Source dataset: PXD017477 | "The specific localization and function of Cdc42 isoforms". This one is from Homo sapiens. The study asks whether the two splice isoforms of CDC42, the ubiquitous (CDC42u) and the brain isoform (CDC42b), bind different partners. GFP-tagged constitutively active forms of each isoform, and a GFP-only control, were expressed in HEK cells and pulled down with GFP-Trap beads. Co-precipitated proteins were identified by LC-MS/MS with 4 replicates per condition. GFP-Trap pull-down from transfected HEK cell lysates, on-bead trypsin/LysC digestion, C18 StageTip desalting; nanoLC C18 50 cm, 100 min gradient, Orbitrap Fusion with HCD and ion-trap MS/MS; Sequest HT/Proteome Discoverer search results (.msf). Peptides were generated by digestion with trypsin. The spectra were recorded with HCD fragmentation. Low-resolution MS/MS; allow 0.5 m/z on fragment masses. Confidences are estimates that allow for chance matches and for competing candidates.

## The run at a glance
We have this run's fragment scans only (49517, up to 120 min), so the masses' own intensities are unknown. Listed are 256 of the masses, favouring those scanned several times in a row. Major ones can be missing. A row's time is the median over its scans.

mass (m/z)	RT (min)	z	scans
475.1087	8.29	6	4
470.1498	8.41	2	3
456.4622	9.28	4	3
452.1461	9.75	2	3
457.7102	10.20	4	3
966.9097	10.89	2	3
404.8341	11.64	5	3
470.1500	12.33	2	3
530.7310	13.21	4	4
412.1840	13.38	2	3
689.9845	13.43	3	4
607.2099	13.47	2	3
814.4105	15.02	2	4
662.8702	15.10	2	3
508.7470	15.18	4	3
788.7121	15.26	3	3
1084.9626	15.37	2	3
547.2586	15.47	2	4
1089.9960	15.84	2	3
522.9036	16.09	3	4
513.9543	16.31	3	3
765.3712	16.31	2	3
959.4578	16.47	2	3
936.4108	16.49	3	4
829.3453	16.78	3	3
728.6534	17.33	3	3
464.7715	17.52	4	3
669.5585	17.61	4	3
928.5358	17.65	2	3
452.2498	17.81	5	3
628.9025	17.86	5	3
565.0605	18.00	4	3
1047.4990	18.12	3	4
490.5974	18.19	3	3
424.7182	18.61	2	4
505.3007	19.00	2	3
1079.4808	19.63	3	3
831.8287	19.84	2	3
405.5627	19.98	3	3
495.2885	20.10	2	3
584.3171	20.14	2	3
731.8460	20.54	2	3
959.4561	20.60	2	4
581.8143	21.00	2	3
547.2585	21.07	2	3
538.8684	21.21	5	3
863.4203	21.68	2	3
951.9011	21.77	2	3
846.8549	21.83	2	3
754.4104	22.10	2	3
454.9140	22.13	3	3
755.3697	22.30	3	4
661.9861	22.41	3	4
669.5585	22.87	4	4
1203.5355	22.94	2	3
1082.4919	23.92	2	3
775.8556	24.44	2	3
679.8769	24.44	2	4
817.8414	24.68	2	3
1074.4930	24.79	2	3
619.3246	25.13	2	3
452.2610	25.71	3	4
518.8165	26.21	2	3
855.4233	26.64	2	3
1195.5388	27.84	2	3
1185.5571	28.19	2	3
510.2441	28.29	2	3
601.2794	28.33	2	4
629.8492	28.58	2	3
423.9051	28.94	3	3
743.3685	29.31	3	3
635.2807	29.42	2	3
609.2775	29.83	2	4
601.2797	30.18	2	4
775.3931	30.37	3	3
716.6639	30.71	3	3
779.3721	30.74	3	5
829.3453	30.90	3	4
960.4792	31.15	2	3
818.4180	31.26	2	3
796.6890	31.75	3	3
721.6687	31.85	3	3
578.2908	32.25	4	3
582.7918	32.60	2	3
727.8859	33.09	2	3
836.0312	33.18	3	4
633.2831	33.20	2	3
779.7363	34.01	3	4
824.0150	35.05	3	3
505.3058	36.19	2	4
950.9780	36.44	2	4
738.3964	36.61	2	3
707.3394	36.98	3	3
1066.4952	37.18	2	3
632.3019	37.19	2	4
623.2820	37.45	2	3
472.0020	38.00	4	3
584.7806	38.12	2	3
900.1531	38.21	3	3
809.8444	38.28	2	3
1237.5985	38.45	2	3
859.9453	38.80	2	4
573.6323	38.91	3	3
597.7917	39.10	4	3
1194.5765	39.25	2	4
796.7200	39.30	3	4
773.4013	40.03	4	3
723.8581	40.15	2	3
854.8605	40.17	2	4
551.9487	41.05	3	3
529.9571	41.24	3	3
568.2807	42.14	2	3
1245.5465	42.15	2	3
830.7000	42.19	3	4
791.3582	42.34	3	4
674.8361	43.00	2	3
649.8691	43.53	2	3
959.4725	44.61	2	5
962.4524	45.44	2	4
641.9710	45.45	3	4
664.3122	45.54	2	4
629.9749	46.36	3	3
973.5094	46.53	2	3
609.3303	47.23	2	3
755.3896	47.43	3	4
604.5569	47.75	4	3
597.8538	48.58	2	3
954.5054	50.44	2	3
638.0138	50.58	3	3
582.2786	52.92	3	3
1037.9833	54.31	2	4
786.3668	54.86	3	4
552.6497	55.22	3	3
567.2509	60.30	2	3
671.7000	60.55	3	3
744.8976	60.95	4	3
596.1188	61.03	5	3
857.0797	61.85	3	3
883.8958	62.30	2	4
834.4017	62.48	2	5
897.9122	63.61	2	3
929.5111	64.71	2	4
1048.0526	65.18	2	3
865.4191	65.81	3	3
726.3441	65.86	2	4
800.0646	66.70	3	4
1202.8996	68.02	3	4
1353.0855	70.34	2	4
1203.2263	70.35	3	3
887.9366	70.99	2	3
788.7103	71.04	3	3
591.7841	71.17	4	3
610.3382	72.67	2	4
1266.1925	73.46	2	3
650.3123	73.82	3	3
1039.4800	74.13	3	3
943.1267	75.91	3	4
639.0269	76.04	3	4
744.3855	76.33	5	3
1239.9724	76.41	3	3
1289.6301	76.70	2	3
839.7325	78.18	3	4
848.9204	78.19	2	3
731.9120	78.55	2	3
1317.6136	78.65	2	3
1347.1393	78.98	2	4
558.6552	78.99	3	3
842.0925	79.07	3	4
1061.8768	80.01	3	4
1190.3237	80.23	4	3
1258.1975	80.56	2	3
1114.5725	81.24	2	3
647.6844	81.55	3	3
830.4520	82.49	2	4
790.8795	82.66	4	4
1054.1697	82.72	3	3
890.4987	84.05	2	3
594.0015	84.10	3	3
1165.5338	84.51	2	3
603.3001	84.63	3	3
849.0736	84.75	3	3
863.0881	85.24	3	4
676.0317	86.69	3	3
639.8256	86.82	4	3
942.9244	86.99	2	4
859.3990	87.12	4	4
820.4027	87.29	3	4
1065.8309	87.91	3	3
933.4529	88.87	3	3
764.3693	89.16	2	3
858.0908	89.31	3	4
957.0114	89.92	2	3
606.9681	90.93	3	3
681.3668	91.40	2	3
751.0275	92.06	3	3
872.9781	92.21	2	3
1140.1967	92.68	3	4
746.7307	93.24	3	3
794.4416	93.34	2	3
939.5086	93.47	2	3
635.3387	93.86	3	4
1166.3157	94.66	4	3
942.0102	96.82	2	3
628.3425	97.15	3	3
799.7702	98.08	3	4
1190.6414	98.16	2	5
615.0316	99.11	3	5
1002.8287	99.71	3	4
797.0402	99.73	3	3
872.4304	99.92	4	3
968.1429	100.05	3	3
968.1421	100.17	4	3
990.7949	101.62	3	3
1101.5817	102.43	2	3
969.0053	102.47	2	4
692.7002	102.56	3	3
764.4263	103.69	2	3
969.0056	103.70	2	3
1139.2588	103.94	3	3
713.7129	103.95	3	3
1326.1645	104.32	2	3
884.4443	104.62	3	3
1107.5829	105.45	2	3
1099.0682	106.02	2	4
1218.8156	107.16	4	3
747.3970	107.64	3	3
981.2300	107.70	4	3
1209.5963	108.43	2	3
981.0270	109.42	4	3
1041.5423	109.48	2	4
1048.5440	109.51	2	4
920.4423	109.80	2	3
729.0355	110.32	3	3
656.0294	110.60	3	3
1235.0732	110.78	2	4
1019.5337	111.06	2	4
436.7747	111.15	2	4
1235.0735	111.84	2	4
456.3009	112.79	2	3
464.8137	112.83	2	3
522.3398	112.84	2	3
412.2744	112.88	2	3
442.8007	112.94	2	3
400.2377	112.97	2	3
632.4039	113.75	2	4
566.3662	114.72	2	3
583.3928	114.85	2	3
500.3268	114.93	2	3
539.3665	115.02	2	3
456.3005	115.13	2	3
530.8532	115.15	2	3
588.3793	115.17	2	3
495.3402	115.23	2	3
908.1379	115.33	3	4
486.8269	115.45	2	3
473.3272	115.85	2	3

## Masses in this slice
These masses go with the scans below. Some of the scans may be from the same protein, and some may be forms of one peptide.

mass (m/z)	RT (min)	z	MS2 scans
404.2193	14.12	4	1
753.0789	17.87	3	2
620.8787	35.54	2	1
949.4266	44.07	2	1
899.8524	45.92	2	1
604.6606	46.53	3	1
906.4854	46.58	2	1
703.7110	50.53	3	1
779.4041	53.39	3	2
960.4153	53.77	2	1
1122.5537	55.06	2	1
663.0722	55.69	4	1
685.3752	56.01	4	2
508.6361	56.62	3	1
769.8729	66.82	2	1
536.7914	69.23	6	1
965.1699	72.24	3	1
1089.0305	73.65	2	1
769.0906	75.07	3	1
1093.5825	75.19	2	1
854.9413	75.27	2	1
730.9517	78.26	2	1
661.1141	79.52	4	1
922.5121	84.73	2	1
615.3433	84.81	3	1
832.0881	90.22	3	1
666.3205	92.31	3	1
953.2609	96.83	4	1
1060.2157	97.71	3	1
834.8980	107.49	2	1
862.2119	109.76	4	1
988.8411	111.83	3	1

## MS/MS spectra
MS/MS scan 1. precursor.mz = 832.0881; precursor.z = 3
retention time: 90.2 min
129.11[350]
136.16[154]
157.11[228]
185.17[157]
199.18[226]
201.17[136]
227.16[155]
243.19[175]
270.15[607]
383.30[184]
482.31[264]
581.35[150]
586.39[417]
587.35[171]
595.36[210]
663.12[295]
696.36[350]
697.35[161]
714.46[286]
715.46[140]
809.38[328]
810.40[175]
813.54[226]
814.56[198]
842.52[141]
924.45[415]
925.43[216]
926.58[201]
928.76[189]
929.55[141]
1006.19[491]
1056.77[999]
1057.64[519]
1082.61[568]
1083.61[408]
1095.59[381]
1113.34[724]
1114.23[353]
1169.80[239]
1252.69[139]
First choice: GVILTSDRPGVFSAGLDLTEMCGR
Reliability: good, 90%
Assignments: a2 = 129.11, b2 = 157.11, b3 = 270.15, b4 = 383.30, y5 = 595.36, y6 = 696.36, y6+i = 697.35, y7 = 809.38, y7+i = 810.40, b8 = 842.52, y8 = 924.45, y8+i = 925.43, y19²⁺ = 1006.19, y20²⁺ = 1056.77, b11 = 1095.59, y21²⁺ = 1113.34, y22²⁺ = 1169.80, y12 = 1252.69

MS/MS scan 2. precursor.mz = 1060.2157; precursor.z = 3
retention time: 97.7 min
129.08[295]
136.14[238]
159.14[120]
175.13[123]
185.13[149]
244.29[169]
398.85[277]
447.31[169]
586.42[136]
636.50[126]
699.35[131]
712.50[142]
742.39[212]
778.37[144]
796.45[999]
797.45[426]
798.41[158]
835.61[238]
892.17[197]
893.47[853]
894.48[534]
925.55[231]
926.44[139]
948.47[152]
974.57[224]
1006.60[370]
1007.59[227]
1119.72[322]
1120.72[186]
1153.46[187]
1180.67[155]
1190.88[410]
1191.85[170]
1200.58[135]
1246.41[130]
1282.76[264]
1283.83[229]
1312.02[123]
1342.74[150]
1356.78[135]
First choice: GRGPLMVNSNYYAMDLLYILPTHIQAAR selected as M+1
Reliability: fair, 80%
Assignments: y3²⁺ = 159.14, y1 = 175.13, y7²⁺ = 398.85, y8²⁺ = 447.31, b13²⁺ = 712.50, y7 = 796.45, y7+i = 797.45, b15²⁺ = 835.61, b16²⁺ = 892.17, y8 = 893.47, y8+i = 894.48, b17²⁺ = 948.47, y9 = 1006.60, y9+i = 1007.59, y10 = 1119.72, y10+i = 1120.72, y11 = 1282.76

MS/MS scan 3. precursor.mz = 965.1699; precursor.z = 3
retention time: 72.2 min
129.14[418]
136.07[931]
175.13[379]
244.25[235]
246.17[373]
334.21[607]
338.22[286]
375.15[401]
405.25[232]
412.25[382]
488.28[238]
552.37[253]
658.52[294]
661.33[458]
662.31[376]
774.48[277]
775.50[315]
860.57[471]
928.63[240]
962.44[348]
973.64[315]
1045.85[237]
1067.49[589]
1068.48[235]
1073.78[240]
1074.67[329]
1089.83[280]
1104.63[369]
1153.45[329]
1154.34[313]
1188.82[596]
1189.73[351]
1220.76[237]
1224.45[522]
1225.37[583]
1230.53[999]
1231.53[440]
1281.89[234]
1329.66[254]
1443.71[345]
First choice: IGYLAASQSFHEGTDVIMLTTNQIRK
Reliability: good, 90%
Assignments: y1-H2O = 129.14, imm Y = 136.07, b3 = 334.21, y5 = 658.52, y7 = 860.57, y16²⁺ = 928.63, y8 = 973.64, y18²⁺ = 1045.85, y9 = 1104.63, y20²⁺ = 1153.45, y21²⁺ = 1188.82, y22²⁺ = 1224.45

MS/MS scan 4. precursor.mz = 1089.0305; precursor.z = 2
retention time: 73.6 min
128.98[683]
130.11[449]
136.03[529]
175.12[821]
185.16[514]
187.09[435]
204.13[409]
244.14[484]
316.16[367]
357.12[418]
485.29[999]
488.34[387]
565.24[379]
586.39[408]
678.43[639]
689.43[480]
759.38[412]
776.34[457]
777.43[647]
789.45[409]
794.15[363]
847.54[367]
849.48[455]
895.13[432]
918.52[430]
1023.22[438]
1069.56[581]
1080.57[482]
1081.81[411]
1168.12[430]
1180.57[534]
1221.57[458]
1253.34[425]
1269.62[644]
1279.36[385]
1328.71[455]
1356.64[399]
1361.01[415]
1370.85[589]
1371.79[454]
First choice: LAMAGDTFTAEYVEFEVKR
Reliability: good, 90%
Assignments: imm Y = 136.03, y1 = 175.12, b2 = 185.16, b3 = 316.16, y5 = 678.43, y12²⁺ = 759.38, b8-H2O or y6-H2O = 789.45, y8 = 1069.56, y10 = 1269.62, y11 = 1370.85, y11+i = 1371.79

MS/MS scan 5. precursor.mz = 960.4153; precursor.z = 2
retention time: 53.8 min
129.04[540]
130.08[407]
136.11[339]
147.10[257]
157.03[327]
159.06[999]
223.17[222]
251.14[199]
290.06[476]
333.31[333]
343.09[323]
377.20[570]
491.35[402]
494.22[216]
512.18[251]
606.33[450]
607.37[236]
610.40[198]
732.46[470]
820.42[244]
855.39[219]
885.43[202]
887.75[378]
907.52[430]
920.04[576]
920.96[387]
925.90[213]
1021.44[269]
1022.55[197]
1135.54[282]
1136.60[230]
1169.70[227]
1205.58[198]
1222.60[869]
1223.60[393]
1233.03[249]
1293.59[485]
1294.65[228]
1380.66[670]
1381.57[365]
First choice: WCSYSASNNSTIDSAWK
Reliability: good, 90%
Assignments: y1-H2O = 129.04, imm Y = 136.11, y1 = 147.10, b2 = 290.06, y2 = 333.31, b3 = 377.20, y4 = 491.35, a4 = 512.18, y5 = 606.33, y5+i = 607.37, y7 = 820.42, y8 = 907.52, y9 = 1021.44, y9+i = 1022.55, y10 = 1135.54, y10+i = 1136.60, y11-NH3 = 1205.58, y11 = 1222.60, y11+i = 1223.60, y12 = 1293.59, y12+i = 1294.65, y13 = 1380.66, y13+i = 1381.57

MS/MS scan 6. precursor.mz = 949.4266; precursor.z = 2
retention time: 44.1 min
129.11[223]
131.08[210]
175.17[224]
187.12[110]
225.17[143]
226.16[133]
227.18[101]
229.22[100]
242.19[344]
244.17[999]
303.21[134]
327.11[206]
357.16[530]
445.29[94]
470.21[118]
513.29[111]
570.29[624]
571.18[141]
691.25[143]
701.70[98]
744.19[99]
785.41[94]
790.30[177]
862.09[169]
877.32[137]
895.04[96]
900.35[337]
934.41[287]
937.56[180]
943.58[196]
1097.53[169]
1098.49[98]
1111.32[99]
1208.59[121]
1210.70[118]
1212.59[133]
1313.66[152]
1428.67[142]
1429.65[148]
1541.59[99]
First choice: LQDLDTDYGSGYPNDPK
Reliability: firm, 99%
Assignments: y1-H2O = 129.11, b2-NH3 = 225.17, b2 = 242.19, y2 = 244.17, b3 = 357.16, b4 = 470.21, y5 = 570.29, y5+i = 571.18, y7 = 790.30, y8 = 877.32, y9 = 934.41, y10 = 1097.53, y10+i = 1098.49, y11 = 1212.59, y12 = 1313.66, y13 = 1428.67, y13+i = 1429.65, y14 = 1541.59

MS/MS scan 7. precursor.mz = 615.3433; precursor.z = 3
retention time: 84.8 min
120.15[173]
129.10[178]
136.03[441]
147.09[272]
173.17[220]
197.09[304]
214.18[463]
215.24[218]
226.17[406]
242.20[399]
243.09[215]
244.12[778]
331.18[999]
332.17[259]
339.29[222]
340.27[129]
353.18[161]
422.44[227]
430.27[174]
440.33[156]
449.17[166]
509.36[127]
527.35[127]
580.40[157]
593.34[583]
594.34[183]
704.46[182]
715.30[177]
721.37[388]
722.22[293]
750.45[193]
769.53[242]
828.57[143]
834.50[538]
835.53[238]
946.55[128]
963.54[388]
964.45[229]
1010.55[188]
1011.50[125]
First choice: QLPQLTSLELQYVSPK
Reliability: firm, 99%
Assignments: y1-H2O = 129.10, imm Y = 136.03, y1 = 147.09, a2 = 214.18, y2-H2O = 226.17, b2 = 242.20, y2 = 244.12, y3 = 331.18, b3 = 339.29, y4 = 430.27, b4-H2O = 449.17, b5 = 580.40, y5 = 593.34, y5+i = 594.34, y6-NH3 = 704.46, y6 = 721.37, b7-H2O = 750.45, y7 = 834.50, y7+i = 835.53, y8 = 963.54, y8+i = 964.45, b9 = 1010.55, b9+i = 1011.50

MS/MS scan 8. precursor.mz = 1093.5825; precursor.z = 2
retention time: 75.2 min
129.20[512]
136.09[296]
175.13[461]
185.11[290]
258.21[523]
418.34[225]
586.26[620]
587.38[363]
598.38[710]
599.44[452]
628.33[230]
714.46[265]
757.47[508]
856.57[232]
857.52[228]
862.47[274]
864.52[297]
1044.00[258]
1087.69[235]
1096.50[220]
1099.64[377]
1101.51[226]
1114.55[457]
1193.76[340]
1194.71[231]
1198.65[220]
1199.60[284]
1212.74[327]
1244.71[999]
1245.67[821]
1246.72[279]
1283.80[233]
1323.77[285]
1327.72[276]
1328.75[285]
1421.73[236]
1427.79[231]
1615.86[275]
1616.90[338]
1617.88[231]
First choice: AWLKEHVEPVFGFPQFVR
Reliability: good, 90%
Assignments: y1 = 175.13, b2 = 258.21, b5 = 628.33, b7 = 864.52, y9 = 1096.50, y10 = 1193.76, y10+i = 1194.71, y12 = 1421.73

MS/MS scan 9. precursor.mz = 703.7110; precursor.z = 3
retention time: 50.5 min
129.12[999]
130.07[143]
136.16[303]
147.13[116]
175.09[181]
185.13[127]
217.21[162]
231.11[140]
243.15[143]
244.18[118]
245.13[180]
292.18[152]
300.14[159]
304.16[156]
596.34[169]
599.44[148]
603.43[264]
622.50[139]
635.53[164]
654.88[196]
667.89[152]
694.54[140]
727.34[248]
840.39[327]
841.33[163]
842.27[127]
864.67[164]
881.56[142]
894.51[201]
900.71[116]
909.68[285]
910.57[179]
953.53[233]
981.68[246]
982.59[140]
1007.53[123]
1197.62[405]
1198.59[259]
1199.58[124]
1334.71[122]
First choice: YKELLKHPFILMYEER
Reliability: firm, 99%
Assignments: imm Y = 136.16, y1 = 175.09, y3²⁺ = 217.21, b2 = 292.18, y2 = 304.16, y4 = 596.34, y9²⁺ = 599.44, b10²⁺ = 635.53, y10²⁺ = 667.89, y5 = 727.34, y6 = 840.39, y6+i = 841.33, b7-H2O or b14-H2O²⁺ = 894.51, y14-H2O²⁺ = 900.71, y14²⁺ = 909.68, y7 = 953.53, y9 = 1197.62, y9+i = 1198.59, y10 = 1334.71

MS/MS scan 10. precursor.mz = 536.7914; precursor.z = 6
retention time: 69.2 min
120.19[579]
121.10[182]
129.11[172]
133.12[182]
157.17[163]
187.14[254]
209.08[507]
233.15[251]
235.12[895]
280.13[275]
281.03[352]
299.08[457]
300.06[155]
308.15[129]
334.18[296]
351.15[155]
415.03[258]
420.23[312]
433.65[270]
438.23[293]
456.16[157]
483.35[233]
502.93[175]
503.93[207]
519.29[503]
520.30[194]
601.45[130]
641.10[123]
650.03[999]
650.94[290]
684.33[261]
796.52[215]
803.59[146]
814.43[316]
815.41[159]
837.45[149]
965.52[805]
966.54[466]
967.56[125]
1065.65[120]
First choice: AHAASVFLTLLHFDSPPIPHVPHRGELEK
Reliability: good, 90%
Assignments: imm F = 120.19, y1-H2O = 129.11, b2 = 209.08, b3 = 280.13, b4 = 351.15, b5-H2O = 420.23, b5 = 438.23, y8²⁺ = 483.35, b6-H2O = 519.29, b6-H2O+i = 520.30, y10²⁺ = 601.45, y11²⁺ = 650.03, b7 = 684.33, y14²⁺ = 803.59, y8 = 965.52, y8+i = 966.54

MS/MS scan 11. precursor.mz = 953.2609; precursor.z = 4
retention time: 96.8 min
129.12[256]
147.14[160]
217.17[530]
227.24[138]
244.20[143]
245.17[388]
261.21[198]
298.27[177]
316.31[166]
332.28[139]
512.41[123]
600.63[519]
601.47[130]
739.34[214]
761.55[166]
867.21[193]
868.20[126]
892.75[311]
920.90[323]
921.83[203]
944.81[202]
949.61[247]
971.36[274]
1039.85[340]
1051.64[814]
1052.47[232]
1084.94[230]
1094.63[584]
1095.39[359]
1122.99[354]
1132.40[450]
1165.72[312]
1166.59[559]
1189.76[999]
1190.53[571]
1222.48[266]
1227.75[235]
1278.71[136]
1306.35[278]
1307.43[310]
First choice: MLATLEPEQRAEIIHHLADLLTDQRDEILLANK
Reliability: good, 90%
Assignments: y1-H2O = 129.12, y1 = 147.14, a2 = 217.17, b2-H2O = 227.24, y2-NH3 = 244.20, b2 = 245.17, y2 = 261.21, b3-H2O = 298.27, b3 = 316.31, y3 = 332.28, b5-H2O = 512.41, y10²⁺ = 600.63, y19³⁺ or b7-NH3 = 739.34, b20³⁺ = 761.55, b15²⁺ = 867.21, y17²⁺ = 971.36, y18²⁺ = 1039.85, y27³⁺ = 1051.64, b19²⁺ or b28³⁺ = 1084.94, y28³⁺ = 1094.63, b29³⁺ = 1122.99, y29³⁺ or b20-H2O²⁺ = 1132.40, y30³⁺ = 1165.72, b23²⁺ = 1306.35

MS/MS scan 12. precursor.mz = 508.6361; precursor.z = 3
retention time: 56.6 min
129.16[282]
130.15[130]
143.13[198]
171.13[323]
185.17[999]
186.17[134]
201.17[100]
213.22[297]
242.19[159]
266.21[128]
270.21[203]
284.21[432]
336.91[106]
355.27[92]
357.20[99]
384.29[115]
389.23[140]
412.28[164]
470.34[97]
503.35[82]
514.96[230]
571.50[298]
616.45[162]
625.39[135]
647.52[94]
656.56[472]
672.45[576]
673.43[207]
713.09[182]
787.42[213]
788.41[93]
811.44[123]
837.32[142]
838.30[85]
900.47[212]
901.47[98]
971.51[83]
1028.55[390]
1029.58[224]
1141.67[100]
First choice: VLGLLGALDPYKHK
Reliability: firm, 99%
Assignments: y1-H2O = 129.16, a2 = 185.17, b2 = 213.22, a3 = 242.19, y2-H2O = 266.21, b3 = 270.21, y2 = 284.21, y5²⁺ = 336.91, a4 = 355.27, y3 = 412.28, y9²⁺ = 514.96, y10²⁺ = 571.50, y12-H2O²⁺ = 647.52, y12²⁺ = 656.56, y5 = 672.45, y5+i = 673.43, y13²⁺ = 713.09, y6 = 787.42, y6+i = 788.41, y7 = 900.47, y7+i = 901.47, y8 = 971.51, y9 = 1028.55, y9+i = 1029.58, y10 = 1141.67

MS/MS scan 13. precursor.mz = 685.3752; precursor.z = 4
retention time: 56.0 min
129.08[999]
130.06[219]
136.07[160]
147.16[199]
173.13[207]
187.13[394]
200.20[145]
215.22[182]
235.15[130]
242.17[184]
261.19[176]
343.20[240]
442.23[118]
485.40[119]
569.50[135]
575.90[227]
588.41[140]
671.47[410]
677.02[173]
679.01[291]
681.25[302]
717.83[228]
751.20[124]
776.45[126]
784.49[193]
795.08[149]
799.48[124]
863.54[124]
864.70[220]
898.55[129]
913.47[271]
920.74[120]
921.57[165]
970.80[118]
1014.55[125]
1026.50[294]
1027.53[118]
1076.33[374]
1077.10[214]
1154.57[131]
First choice: KTGTTVPESIHSFIGDGLVKPEALNK
Reliability: firm, 99%
Assignments: y1-H2O = 129.08, y1 = 147.16, y2 = 261.19, b7²⁺ = 343.20, y16³⁺ = 575.90, b6 = 588.41, y6 = 671.47, p-H2O⁴⁺ = 681.25, y20³⁺ = 717.83, y14²⁺ = 751.20, y22³⁺ = 784.49, y7 = 799.48, b17²⁺ = 864.70, y8 = 898.55, b19²⁺ = 970.80, b10 = 1014.55, y20²⁺ = 1076.33

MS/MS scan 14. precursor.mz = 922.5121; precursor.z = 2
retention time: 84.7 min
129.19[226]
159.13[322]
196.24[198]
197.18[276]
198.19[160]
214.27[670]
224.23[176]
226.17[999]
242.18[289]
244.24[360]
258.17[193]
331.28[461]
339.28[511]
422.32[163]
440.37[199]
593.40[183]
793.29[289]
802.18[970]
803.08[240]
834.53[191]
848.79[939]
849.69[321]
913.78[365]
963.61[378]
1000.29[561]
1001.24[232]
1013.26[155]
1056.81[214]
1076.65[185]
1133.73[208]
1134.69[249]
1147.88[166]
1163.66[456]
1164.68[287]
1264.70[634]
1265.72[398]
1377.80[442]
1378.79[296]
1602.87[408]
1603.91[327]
Same neutral mass as scan 7, in a different charge state and at about the same time. Shared peaks include that scan's b2, b3, y2, y3, y5, y7 and y8.
First choice: QLPQLTSLELQYVSPK
Reliability: firm, 98%
Assignments: y1-H2O = 129.19, a2 = 214.27, b2-H2O = 224.23, y2-H2O = 226.17, b2 = 242.18, y2 = 244.24, y3 = 331.28, b3 = 339.28, y5 = 593.40, y14²⁺ = 802.18, y7 = 834.53, p-H2O²⁺ = 913.78, y8 = 963.61, y9 = 1076.65, y10 = 1163.66, y10+i = 1164.68, y11 = 1264.70, y11+i = 1265.72, y12 = 1377.80, y12+i = 1378.79, y14 = 1602.87, y14+i = 1603.91

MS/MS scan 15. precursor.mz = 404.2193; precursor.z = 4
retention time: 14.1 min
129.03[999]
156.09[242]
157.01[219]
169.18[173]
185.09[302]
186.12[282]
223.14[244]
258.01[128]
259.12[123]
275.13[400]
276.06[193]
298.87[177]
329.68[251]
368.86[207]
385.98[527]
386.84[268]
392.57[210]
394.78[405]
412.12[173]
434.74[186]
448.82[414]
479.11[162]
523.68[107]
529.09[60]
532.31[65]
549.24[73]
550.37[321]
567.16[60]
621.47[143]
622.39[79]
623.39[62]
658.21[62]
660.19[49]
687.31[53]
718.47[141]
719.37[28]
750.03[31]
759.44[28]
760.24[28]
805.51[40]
First choice: HHHHHPLPAAGFKK
Reliability: firm, 99%
Assignments: y1-H2O = 129.03, y2 or b2 = 275.13, b6²⁺ or b11-H2O³⁺ = 392.57, b3 = 412.12, b7²⁺ = 448.82, y4 = 479.11, b9-H2O²⁺ = 523.68, b4 = 549.24, y5 = 550.37, y6 = 621.47, a5 = 658.21, y7 = 718.47, y7+i = 719.37

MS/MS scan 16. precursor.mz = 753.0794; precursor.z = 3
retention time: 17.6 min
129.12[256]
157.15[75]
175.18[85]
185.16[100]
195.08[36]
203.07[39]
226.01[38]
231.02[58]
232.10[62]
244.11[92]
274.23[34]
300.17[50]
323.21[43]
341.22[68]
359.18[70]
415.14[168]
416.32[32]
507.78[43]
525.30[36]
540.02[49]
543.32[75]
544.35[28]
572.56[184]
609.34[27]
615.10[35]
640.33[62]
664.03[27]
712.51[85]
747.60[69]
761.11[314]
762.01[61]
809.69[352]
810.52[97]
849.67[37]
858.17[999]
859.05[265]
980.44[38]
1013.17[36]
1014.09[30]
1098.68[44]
First choice: ALDDKPPPPPPPVGNRPSIHR
Reliability: firm, 99%
Assignments: y1 = 175.18, b2 = 185.16, b3 = 300.17, b4 = 415.14, b4+i = 416.32, b5-H2O = 525.30, b5 = 543.32, b5+i = 544.35, y16³⁺ = 572.56, y5 = 609.34, b6 = 640.33, y12²⁺ = 664.03, y13²⁺ = 712.51, y14²⁺ = 761.11, y15²⁺ = 809.69, y16²⁺ = 858.17

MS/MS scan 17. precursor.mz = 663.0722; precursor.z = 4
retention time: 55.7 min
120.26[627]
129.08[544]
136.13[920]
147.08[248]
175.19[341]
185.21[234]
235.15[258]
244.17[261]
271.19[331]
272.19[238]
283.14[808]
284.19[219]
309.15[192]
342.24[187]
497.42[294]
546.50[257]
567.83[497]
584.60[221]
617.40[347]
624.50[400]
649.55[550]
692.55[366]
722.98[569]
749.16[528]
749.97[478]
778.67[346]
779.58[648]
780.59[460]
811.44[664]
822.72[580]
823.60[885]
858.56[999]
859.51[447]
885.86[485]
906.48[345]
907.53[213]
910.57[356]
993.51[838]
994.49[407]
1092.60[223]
First choice: FYDQLNHHIFELVSSSDANERK
Reliability: good, 90%
Assignments: imm F = 120.26, y1-H2O = 129.08, imm Y = 136.13, y1 = 147.08, a2 = 283.14, y5²⁺ = 309.15, y9²⁺ = 497.42, y4 = 546.50, b9²⁺ = 584.60, y5 = 617.40, b11²⁺ = 722.98, b12²⁺ = 779.58, y8 = 906.48, y8+i = 907.53, y9 = 993.51, y9+i = 994.49, y10 = 1092.60

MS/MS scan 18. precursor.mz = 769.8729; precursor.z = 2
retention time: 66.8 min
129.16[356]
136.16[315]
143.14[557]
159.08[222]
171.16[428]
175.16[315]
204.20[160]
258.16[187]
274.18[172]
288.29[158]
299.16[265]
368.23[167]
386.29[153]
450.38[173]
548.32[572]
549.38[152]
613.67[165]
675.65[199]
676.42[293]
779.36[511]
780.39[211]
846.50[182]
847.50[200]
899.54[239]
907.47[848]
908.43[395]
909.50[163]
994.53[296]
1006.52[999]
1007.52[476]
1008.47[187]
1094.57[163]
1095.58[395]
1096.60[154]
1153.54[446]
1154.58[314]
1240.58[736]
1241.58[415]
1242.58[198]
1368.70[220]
First choice: GLQSFVQCQPFER
Reliability: good, 90%
Assignments: a2 = 143.14, b2 = 171.16, y1 = 175.16, b3 = 299.16, b4-H2O = 368.23, b4 = 386.29, y4 = 548.32, y4+i = 549.38, y5 = 676.42, y6 = 779.36, y6+i = 780.39, b8-NH3 = 846.50, y7 = 907.47, y7+i = 908.43, y8 = 1006.52, y8+i = 1007.52, y9 = 1153.54, y9+i = 1154.58, y10 = 1240.58, y10+i = 1241.58, y11 = 1368.70

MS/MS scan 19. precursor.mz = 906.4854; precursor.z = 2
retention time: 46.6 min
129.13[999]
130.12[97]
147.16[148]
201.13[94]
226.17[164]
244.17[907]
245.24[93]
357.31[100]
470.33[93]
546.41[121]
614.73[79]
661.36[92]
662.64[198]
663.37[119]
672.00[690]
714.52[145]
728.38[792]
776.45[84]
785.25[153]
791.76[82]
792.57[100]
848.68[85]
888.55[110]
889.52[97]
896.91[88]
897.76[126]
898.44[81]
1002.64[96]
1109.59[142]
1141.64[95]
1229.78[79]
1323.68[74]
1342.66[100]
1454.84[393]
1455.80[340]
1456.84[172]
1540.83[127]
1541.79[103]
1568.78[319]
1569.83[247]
First choice: HLLRETFEDSNLIPK
Reliability: firm, 99%
Assignments: y1-H2O = 129.13, y1 = 147.16, y2-H2O = 226.17, y2 = 244.17, y3 = 357.31, y4 = 470.33, b10²⁺ = 614.73, b11²⁺ = 672.00, b12²⁺ = 728.38, p-H2O²⁺ = 897.76, b9 = 1141.64, b11 = 1342.66, a13 = 1540.83, b13 = 1568.78, b13+i = 1569.83

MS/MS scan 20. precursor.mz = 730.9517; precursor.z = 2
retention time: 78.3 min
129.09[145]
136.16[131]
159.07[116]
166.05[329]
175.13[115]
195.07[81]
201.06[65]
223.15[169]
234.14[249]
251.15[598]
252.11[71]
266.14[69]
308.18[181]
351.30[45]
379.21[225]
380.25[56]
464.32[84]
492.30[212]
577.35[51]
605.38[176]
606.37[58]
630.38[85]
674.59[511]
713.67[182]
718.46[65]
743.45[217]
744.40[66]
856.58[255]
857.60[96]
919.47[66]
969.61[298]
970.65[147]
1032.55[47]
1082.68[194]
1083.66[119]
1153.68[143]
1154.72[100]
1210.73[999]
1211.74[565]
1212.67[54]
First choice: IHGALLILNELVR
Reliability: firm, 99%
Assignments: y1 = 175.13, a2 = 223.15, b2-NH3 = 234.14, b2 = 251.15, b3 = 308.18, a4 = 351.30, b4 = 379.21, b4+i = 380.25, a5 = 464.32, b5 = 492.30, b6 = 605.38, b6+i = 606.37, y5 = 630.38, y12²⁺ = 674.59, b7 = 718.46, y6 = 743.45, y6+i = 744.40, y7 = 856.58, y7+i = 857.60, y8 = 969.61, y8+i = 970.65, y9 = 1082.68, y9+i = 1083.66, y10 = 1153.68, y10+i = 1154.72, y11 = 1210.73, y11+i = 1211.74

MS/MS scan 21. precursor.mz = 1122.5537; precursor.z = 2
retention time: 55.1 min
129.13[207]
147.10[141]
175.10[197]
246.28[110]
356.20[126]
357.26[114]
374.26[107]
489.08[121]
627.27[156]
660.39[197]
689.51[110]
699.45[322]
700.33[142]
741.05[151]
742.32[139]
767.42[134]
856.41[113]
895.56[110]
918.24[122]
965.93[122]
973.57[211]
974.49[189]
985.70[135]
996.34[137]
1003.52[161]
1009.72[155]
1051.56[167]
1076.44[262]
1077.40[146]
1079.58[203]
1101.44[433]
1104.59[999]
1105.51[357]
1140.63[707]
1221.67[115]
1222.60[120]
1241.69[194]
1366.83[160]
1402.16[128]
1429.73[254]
First choice: AAREECPVFTPPGGETLDQVK
Reliability: good, 90%
Assignments: y1-H2O = 129.13, y1 = 147.10, y2 = 246.28, y3-H2O = 356.20, y3 = 374.26, b6 = 660.39, b8 = 856.41, y18²⁺ = 973.57, b9 = 1003.52, y19²⁺ = 1051.56, b10 = 1104.59, b10+i = 1105.51, y11 = 1140.63, y12 = 1241.69

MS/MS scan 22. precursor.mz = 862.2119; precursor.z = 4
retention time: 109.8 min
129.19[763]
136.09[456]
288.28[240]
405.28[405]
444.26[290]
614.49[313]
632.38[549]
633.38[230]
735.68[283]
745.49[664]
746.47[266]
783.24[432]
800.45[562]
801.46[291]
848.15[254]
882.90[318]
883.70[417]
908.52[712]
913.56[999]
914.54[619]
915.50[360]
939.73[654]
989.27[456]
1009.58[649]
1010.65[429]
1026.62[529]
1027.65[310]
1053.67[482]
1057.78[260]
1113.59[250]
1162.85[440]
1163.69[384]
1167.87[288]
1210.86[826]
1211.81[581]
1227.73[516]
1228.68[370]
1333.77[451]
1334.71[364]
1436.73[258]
First choice: KLELSDNIISGGLEVLAEKCPNLTYLNLSGNK
Reliability: good, 90%
Assignments: y1-H2O = 129.19, imm Y = 136.09, y4 = 405.28, b12²⁺ = 614.49, y6 = 632.38, y6+i = 633.38, b14²⁺ = 735.68, y7 = 745.49, y7+i = 746.47, b7 = 800.45, b7+i = 801.46, y16²⁺ or y25³⁺ = 882.90, y8 = 908.52, b8 = 913.56, b8+i = 914.54, y17²⁺ = 939.73, y18²⁺ = 989.27, y9 = 1009.58, y9+i = 1010.65, b9 = 1026.62, b9+i = 1027.65, y19²⁺ = 1053.67, b10 = 1113.59, b22²⁺ = 1162.85, y23²⁺ = 1210.86, b12 = 1227.73, b12+i = 1228.68, y12 = 1333.77, y12+i = 1334.71, y13 = 1436.73

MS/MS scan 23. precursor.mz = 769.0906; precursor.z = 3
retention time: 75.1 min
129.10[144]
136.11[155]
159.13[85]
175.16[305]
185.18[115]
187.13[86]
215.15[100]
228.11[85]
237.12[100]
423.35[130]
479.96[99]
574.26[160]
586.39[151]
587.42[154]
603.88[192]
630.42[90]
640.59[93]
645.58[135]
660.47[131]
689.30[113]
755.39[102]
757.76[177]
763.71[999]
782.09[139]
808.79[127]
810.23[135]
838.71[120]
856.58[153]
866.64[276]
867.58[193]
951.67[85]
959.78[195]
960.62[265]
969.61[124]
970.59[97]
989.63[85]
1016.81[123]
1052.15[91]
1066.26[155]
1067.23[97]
Compared with scan 20, this peptide measures about 844.36 Da heavier. The peaks in common include that scan's y1, y5, y7 and y8.
First choice: GMNRDDRIHGALLILNELVR
Reliability: firm, 99%
Assignments: y1 = 175.16, b7²⁺ = 423.35, b8²⁺ = 479.96, b5 = 574.26, y5 = 630.42, b17³⁺ = 640.59, b6 = 689.30, b14²⁺ = 782.09, b15²⁺ = 838.71, y7 = 856.58, y15²⁺ = 866.64, y8 = 969.61, y8+i = 970.59, b18²⁺ = 1016.81, b19²⁺ = 1066.26

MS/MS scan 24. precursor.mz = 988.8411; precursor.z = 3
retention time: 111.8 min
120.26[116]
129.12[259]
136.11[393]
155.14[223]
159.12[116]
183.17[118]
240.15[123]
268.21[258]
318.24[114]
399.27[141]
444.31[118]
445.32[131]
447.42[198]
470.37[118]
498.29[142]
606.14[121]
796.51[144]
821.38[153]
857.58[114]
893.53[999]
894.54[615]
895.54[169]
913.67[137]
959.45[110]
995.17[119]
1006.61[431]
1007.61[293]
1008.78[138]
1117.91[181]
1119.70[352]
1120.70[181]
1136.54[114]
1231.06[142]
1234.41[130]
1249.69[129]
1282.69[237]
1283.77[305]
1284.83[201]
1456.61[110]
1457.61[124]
First choice: GPLMVNSNYYAMDLLYILPTHIQAAR
Reliability: firm, 99%
Assignments: imm Y = 136.11, b2 = 155.14, y3²⁺ = 159.12, a3 = 240.15, b3 = 268.21, b4 = 399.27, y4 = 445.32, y8²⁺ = 447.42, a5 = 470.37, b5 = 498.29, y7 = 796.51, y8 = 893.53, y8+i = 894.54, y16²⁺ = 913.67, b9-NH3 = 959.45, y17²⁺ = 995.17, y9 = 1006.61, y9+i = 1007.61, y10 = 1119.70, y10+i = 1120.70, y21²⁺ = 1234.41, y11 = 1282.69, y22²⁺ = 1283.77, b13 = 1456.61, b13+i = 1457.61

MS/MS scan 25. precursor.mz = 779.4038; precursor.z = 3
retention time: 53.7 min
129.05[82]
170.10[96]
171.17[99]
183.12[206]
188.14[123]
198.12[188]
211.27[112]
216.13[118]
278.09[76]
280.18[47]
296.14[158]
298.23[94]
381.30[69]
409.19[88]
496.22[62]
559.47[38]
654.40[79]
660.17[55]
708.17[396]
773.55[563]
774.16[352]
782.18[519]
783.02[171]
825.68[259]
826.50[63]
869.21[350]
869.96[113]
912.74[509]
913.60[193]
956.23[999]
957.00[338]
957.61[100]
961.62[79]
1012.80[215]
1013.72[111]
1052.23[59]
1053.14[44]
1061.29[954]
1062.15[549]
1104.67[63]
First choice: QSPLSSSSPFSNRPPLPPTPSR
Reliability: firm, 99%
Assignments: a2 = 188.14, b2-H2O = 198.12, b2 = 216.13, b3-NH3 = 296.14, b4-NH3 = 409.19, b5-NH3 = 496.22, y10²⁺ = 559.47, y6 = 654.40, y12²⁺ = 660.17, y20³⁺ = 708.17, p-H2O³⁺ = 773.55, y14²⁺ = 782.18, y15²⁺ = 825.68, y16²⁺ = 869.21, y17²⁺ = 912.74, y18²⁺ = 956.23, y9 = 961.62, y19²⁺ = 1012.80, y20-H2O²⁺ = 1052.23, y20²⁺ = 1061.29, y21²⁺ = 1104.67

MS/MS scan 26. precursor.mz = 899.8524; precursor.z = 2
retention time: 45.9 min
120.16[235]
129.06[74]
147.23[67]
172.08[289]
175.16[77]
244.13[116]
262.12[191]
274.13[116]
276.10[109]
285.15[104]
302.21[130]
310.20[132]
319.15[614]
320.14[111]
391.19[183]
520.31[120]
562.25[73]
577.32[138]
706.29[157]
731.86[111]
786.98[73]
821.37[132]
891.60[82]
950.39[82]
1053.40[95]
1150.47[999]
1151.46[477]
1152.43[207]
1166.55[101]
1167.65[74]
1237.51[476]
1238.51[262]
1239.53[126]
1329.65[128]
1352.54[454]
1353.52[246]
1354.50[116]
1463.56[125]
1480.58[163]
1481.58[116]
First choice: NGFQDSPCEDEWESR
Reliability: good, 90%
Assignments: imm F = 120.16, b2 = 172.08, y1 = 175.16, y2-H2O = 244.13, y2 = 262.12, b3-NH3 = 302.21, b3 = 319.15, y3 = 391.19, b5 = 562.25, y4 = 577.32, y5 = 706.29, y12-H2O²⁺ = 731.86, y6 = 821.37, y7 = 950.39, y8 = 1053.40, y9 = 1150.47, y9+i = 1151.46, y10 = 1237.51, y10+i = 1238.51, y11 = 1352.54, y11+i = 1353.52, y12-NH3 = 1463.56, y12 = 1480.58, y12+i = 1481.58

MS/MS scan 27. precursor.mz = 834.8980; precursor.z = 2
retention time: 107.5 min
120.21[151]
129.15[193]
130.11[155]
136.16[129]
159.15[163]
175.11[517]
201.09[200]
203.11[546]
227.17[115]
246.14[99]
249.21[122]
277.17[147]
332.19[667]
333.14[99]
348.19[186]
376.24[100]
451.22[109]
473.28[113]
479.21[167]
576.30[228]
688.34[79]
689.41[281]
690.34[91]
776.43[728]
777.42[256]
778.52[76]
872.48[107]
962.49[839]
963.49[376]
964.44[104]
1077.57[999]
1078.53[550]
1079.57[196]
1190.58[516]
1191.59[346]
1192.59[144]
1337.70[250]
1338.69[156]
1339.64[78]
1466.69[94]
First choice: MAEFLDWSLCNLAR
Reliability: good, 90%
Assignments: imm F = 120.21, imm W = 159.15, y1 or a2 = 175.11, b2 = 203.11, y2 = 246.14, b3 = 332.19, a4 = 451.22, y4 = 473.28, b4 = 479.21, y5 = 576.30, y6 = 689.41, y6+i = 690.34, y7 = 776.43, y7+i = 777.42, y8 = 962.49, y8+i = 963.49, y9 = 1077.57, y9+i = 1078.53, y10 = 1190.58, y10+i = 1191.59, y11 = 1337.70, y11+i = 1338.69, y12 = 1466.69

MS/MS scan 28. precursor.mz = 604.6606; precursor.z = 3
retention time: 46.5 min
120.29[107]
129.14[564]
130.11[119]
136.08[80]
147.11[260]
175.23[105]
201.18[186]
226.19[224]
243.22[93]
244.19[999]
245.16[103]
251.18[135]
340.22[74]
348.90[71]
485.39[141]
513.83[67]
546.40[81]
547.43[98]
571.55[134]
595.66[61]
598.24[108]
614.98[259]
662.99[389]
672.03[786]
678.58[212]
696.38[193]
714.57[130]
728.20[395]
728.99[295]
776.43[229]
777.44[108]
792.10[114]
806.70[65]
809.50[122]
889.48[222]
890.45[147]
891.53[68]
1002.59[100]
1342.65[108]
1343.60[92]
Same neutral mass as scan 19, at another charge and at about the same time. Recurring here: that scan's b10²⁺, b11, b11²⁺, b12²⁺, y1 and y2.
First choice: HLLRETFEDSNLIPK
Reliability: firm, 99%
Assignments: imm F = 120.29, y1-H2O = 129.14, y1 = 147.11, y2-H2O = 226.19, y2 = 244.19, b2 = 251.18, y3-NH3 = 340.22, b8²⁺ = 513.83, b9²⁺ = 571.55, b10²⁺ = 614.98, b11-H2O²⁺ = 662.99, b11²⁺ = 672.03, b12²⁺ = 728.20, b11 = 1342.65, b11+i = 1343.60

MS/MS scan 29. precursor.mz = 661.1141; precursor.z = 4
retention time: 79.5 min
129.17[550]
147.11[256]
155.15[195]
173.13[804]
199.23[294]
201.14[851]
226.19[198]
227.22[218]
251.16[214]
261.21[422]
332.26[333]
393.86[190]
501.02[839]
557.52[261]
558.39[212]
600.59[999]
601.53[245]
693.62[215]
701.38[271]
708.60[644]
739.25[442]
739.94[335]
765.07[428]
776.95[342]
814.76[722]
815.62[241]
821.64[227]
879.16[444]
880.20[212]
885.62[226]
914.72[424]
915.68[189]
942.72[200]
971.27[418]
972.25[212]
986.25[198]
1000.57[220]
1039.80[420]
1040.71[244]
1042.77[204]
Against scan 11, this peptide measures about 1168.59 Da lighter. The peaks in common include scan 11's y1, y2, y3, y10²⁺, y17²⁺ and y18²⁺.
First choice: AEIIHHLADLLTDQRDEILLANK
Reliability: firm, 99%
Assignments: y1-H2O = 129.17, y1 = 147.11, a2 = 173.13, b2 = 201.14, y2 = 261.21, y3 = 332.26, b9²⁺ = 501.02, b10²⁺ = 557.52, y5 = 558.39, y10²⁺ = 600.59, y18³⁺ = 693.62, b6 = 701.38, y12²⁺ = 708.60, y19³⁺ = 739.25, y13²⁺ = 765.07, y20³⁺ or b14-H2O²⁺ = 776.95, y21³⁺ = 814.76, y14²⁺ = 821.64, y15²⁺ = 879.16, b8 = 885.62, y16²⁺ = 914.72, y17²⁺ = 971.27, b17²⁺ = 986.25, b9 = 1000.57, y18²⁺ = 1039.80, b18²⁺ = 1042.77

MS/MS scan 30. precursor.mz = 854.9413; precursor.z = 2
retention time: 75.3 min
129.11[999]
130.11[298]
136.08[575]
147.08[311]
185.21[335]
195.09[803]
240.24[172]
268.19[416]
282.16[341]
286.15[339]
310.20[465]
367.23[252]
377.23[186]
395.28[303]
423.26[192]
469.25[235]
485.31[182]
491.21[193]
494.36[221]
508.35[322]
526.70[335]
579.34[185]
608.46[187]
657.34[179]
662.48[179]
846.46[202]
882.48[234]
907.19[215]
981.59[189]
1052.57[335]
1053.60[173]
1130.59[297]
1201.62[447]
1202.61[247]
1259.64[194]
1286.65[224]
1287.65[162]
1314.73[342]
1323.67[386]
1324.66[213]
First choice: HGSILACAEVAYALYK
Reliability: good, 90%
Assignments: y1-H2O = 129.11, imm Y = 136.08, y1 = 147.08, b2 = 195.09, b3 = 282.16, y2 = 310.20, a4 = 367.23, b4-H2O = 377.23, b4 = 395.28, y3 = 423.26, b10²⁺ or b5-NH3 = 491.21, y4 = 494.36, b5 = 508.35, b6 = 579.34, b12²⁺ = 608.46, y5 = 657.34, b9 = 882.48, b10 = 981.59, b11 = 1052.57, b11+i = 1053.60, y10 = 1130.59, y11 = 1201.62, y11+i = 1202.61, b13 = 1286.65, b13+i = 1287.65, y12 = 1314.73

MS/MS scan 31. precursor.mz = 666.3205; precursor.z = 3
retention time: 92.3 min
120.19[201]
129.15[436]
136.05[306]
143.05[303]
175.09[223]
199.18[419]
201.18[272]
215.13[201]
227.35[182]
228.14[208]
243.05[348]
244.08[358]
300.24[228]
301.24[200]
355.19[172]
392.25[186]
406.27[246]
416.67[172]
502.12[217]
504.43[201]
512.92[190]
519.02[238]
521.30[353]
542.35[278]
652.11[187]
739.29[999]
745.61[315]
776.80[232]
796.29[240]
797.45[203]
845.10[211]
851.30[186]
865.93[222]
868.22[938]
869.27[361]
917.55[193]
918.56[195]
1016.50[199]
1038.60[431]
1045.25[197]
First choice: LLQFQDLTGIESMDQCR
Reliability: good, 90%
Assignments: imm F = 120.19, y1 = 175.09, a2 = 199.18, b2 = 227.35, b3 = 355.19, y3 = 406.27, y4 = 521.30, y5 = 652.11, y6 = 739.29, b6 = 745.61, b14²⁺ = 796.29, y7 = 868.22, y7+i = 869.27, b9 = 1016.50, y9 = 1038.60

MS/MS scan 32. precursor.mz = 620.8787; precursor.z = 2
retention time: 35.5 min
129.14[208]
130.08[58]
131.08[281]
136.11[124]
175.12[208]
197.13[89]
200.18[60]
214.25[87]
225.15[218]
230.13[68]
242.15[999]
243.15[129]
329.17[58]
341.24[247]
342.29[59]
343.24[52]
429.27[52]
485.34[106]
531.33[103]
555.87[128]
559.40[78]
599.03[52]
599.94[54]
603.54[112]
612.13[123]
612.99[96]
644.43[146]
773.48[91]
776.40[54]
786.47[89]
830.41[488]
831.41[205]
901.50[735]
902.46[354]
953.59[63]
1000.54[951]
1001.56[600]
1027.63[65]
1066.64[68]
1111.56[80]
First choice: GRLQQVLTGLR
Reliability: good, 90%
Assignments: y1 = 175.12, b2-NH3 = 197.13, b2 = 214.25, y4-NH3 = 429.27, y5 = 559.40, p-H2O²⁺ = 612.13, y7 = 786.47, b9 = 953.59, y9 = 1027.63, b10 = 1066.64

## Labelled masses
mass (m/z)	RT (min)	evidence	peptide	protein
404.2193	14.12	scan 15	HHHHHPLPAAGFKK	MEPCE
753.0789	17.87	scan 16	ALDDKPPPPPPPVGNRPSIHR	WIPF1
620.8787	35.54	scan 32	GRLQQVLTGLR	TBCD
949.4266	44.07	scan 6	LQDLDTDYGSGYPNDPK	RNASEH2A
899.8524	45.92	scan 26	NGFQDSPCEDEWESR	WIPF1
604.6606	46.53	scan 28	HLLRETFEDSNLIPK	ASNS
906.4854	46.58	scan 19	HLLRETFEDSNLIPK	ASNS
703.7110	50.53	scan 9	YKELLKHPFILMYEER	MAP2K4
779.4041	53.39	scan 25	QSPLSSSSPFSNRPPLPPTPSR	WIPF1
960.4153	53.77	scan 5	WCSYSASNNSTIDSAWK	HUWE1
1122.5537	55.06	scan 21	AAREECPVFTPPGGETLDQVK	TIGAR
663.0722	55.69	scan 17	FYDQLNHHIFELVSSSDANERK	MTOR
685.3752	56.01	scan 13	KTGTTVPESIHSFIGDGLVKPEALNK	MTOR
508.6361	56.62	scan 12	VLGLLGALDPYKHK	MTOR
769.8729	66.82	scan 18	GLQSFVQCQPFER	HUWE1
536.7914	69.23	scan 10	AHAASVFLTLLHFDSPPIPHVPHRGELEK	TBCD
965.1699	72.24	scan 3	IGYLAASQSFHEGTDVIMLTTNQIRK	AP3D1
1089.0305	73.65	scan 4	LAMAGDTFTAEYVEFEVKR	MTOR
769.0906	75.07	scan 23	GMNRDDRIHGALLILNELVR	MTOR
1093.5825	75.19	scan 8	AWLKEHVEPVFGFPQFVR	RNASEH2A
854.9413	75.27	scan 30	HGSILACAEVAYALYK	TBCD
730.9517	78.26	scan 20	IHGALLILNELVR	MTOR
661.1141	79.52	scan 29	AEIIHHLADLLTDQRDEILLANK	ALDH18A1
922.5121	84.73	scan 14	QLPQLTSLELQYVSPK	MTOR
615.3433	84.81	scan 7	QLPQLTSLELQYVSPK	MTOR
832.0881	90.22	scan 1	GVILTSDRPGVFSAGLDLTEMCGR	ECI1
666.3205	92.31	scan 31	LLQFQDLTGIESMDQCR	FAF2
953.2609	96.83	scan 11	MLATLEPEQRAEIIHHLADLLTDQRDEILLANK	ALDH18A1
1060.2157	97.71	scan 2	GRGPLMVNSNYYAMDLLYILPTHIQAAR selected as M+1 (uncertain)	CPT1A, if the peptide is right
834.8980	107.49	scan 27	MAEFLDWSLCNLAR	TBCD
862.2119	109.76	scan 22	KLELSDNIISGGLEVLAEKCPNLTYLNLSGNK	ANP32E
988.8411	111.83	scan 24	GPLMVNSNYYAMDLLYILPTHIQAAR	CPT1A

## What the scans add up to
- Scans 4, 7, 12, 13, 14, 17, 20 and 23: 7 peptides of Serine/threonine-protein kinase mTOR (MTOR, P42345). These scans cover residues 63-84, 133-151, 254-273, 887-900, 2114-2129 and 2470-2495 of its 2549 residues.
- Scans 5 and 18: 2 peptides of E3 ubiquitin-protein ligase HUWE1 (HUWE1, Q7Z6Z7). These scans cover residues 617-629 and 1627-1643 of its 4374 residues.
- Scans 6 and 8: 2 peptides of Ribonuclease H2 subunit A (RNASEH2A, O75792). These scans cover residues 199-215 and 218-235 of its 299 residues.
- Scans 10, 27, 30 and 32: 4 peptides of Tubulin-specific chaperone D (TBCD, Q9BTW9). These scans cover residues 225-238, 619-634, 789-799 and 919-947 of its 1192 residues.
- Scans 11 and 29: 2 peptides of Delta-1-pyrroline-5-carboxylate synthase (ALDH18A1, P54886). These scans cover residues 376-408 of its 795 residues.
- Scans 16, 25 and 26: 3 peptides of WAS/WASL-interacting protein family member 1 (WIPF1, O43516). These scans cover residues 237-279 and 439-453 of its 503 residues.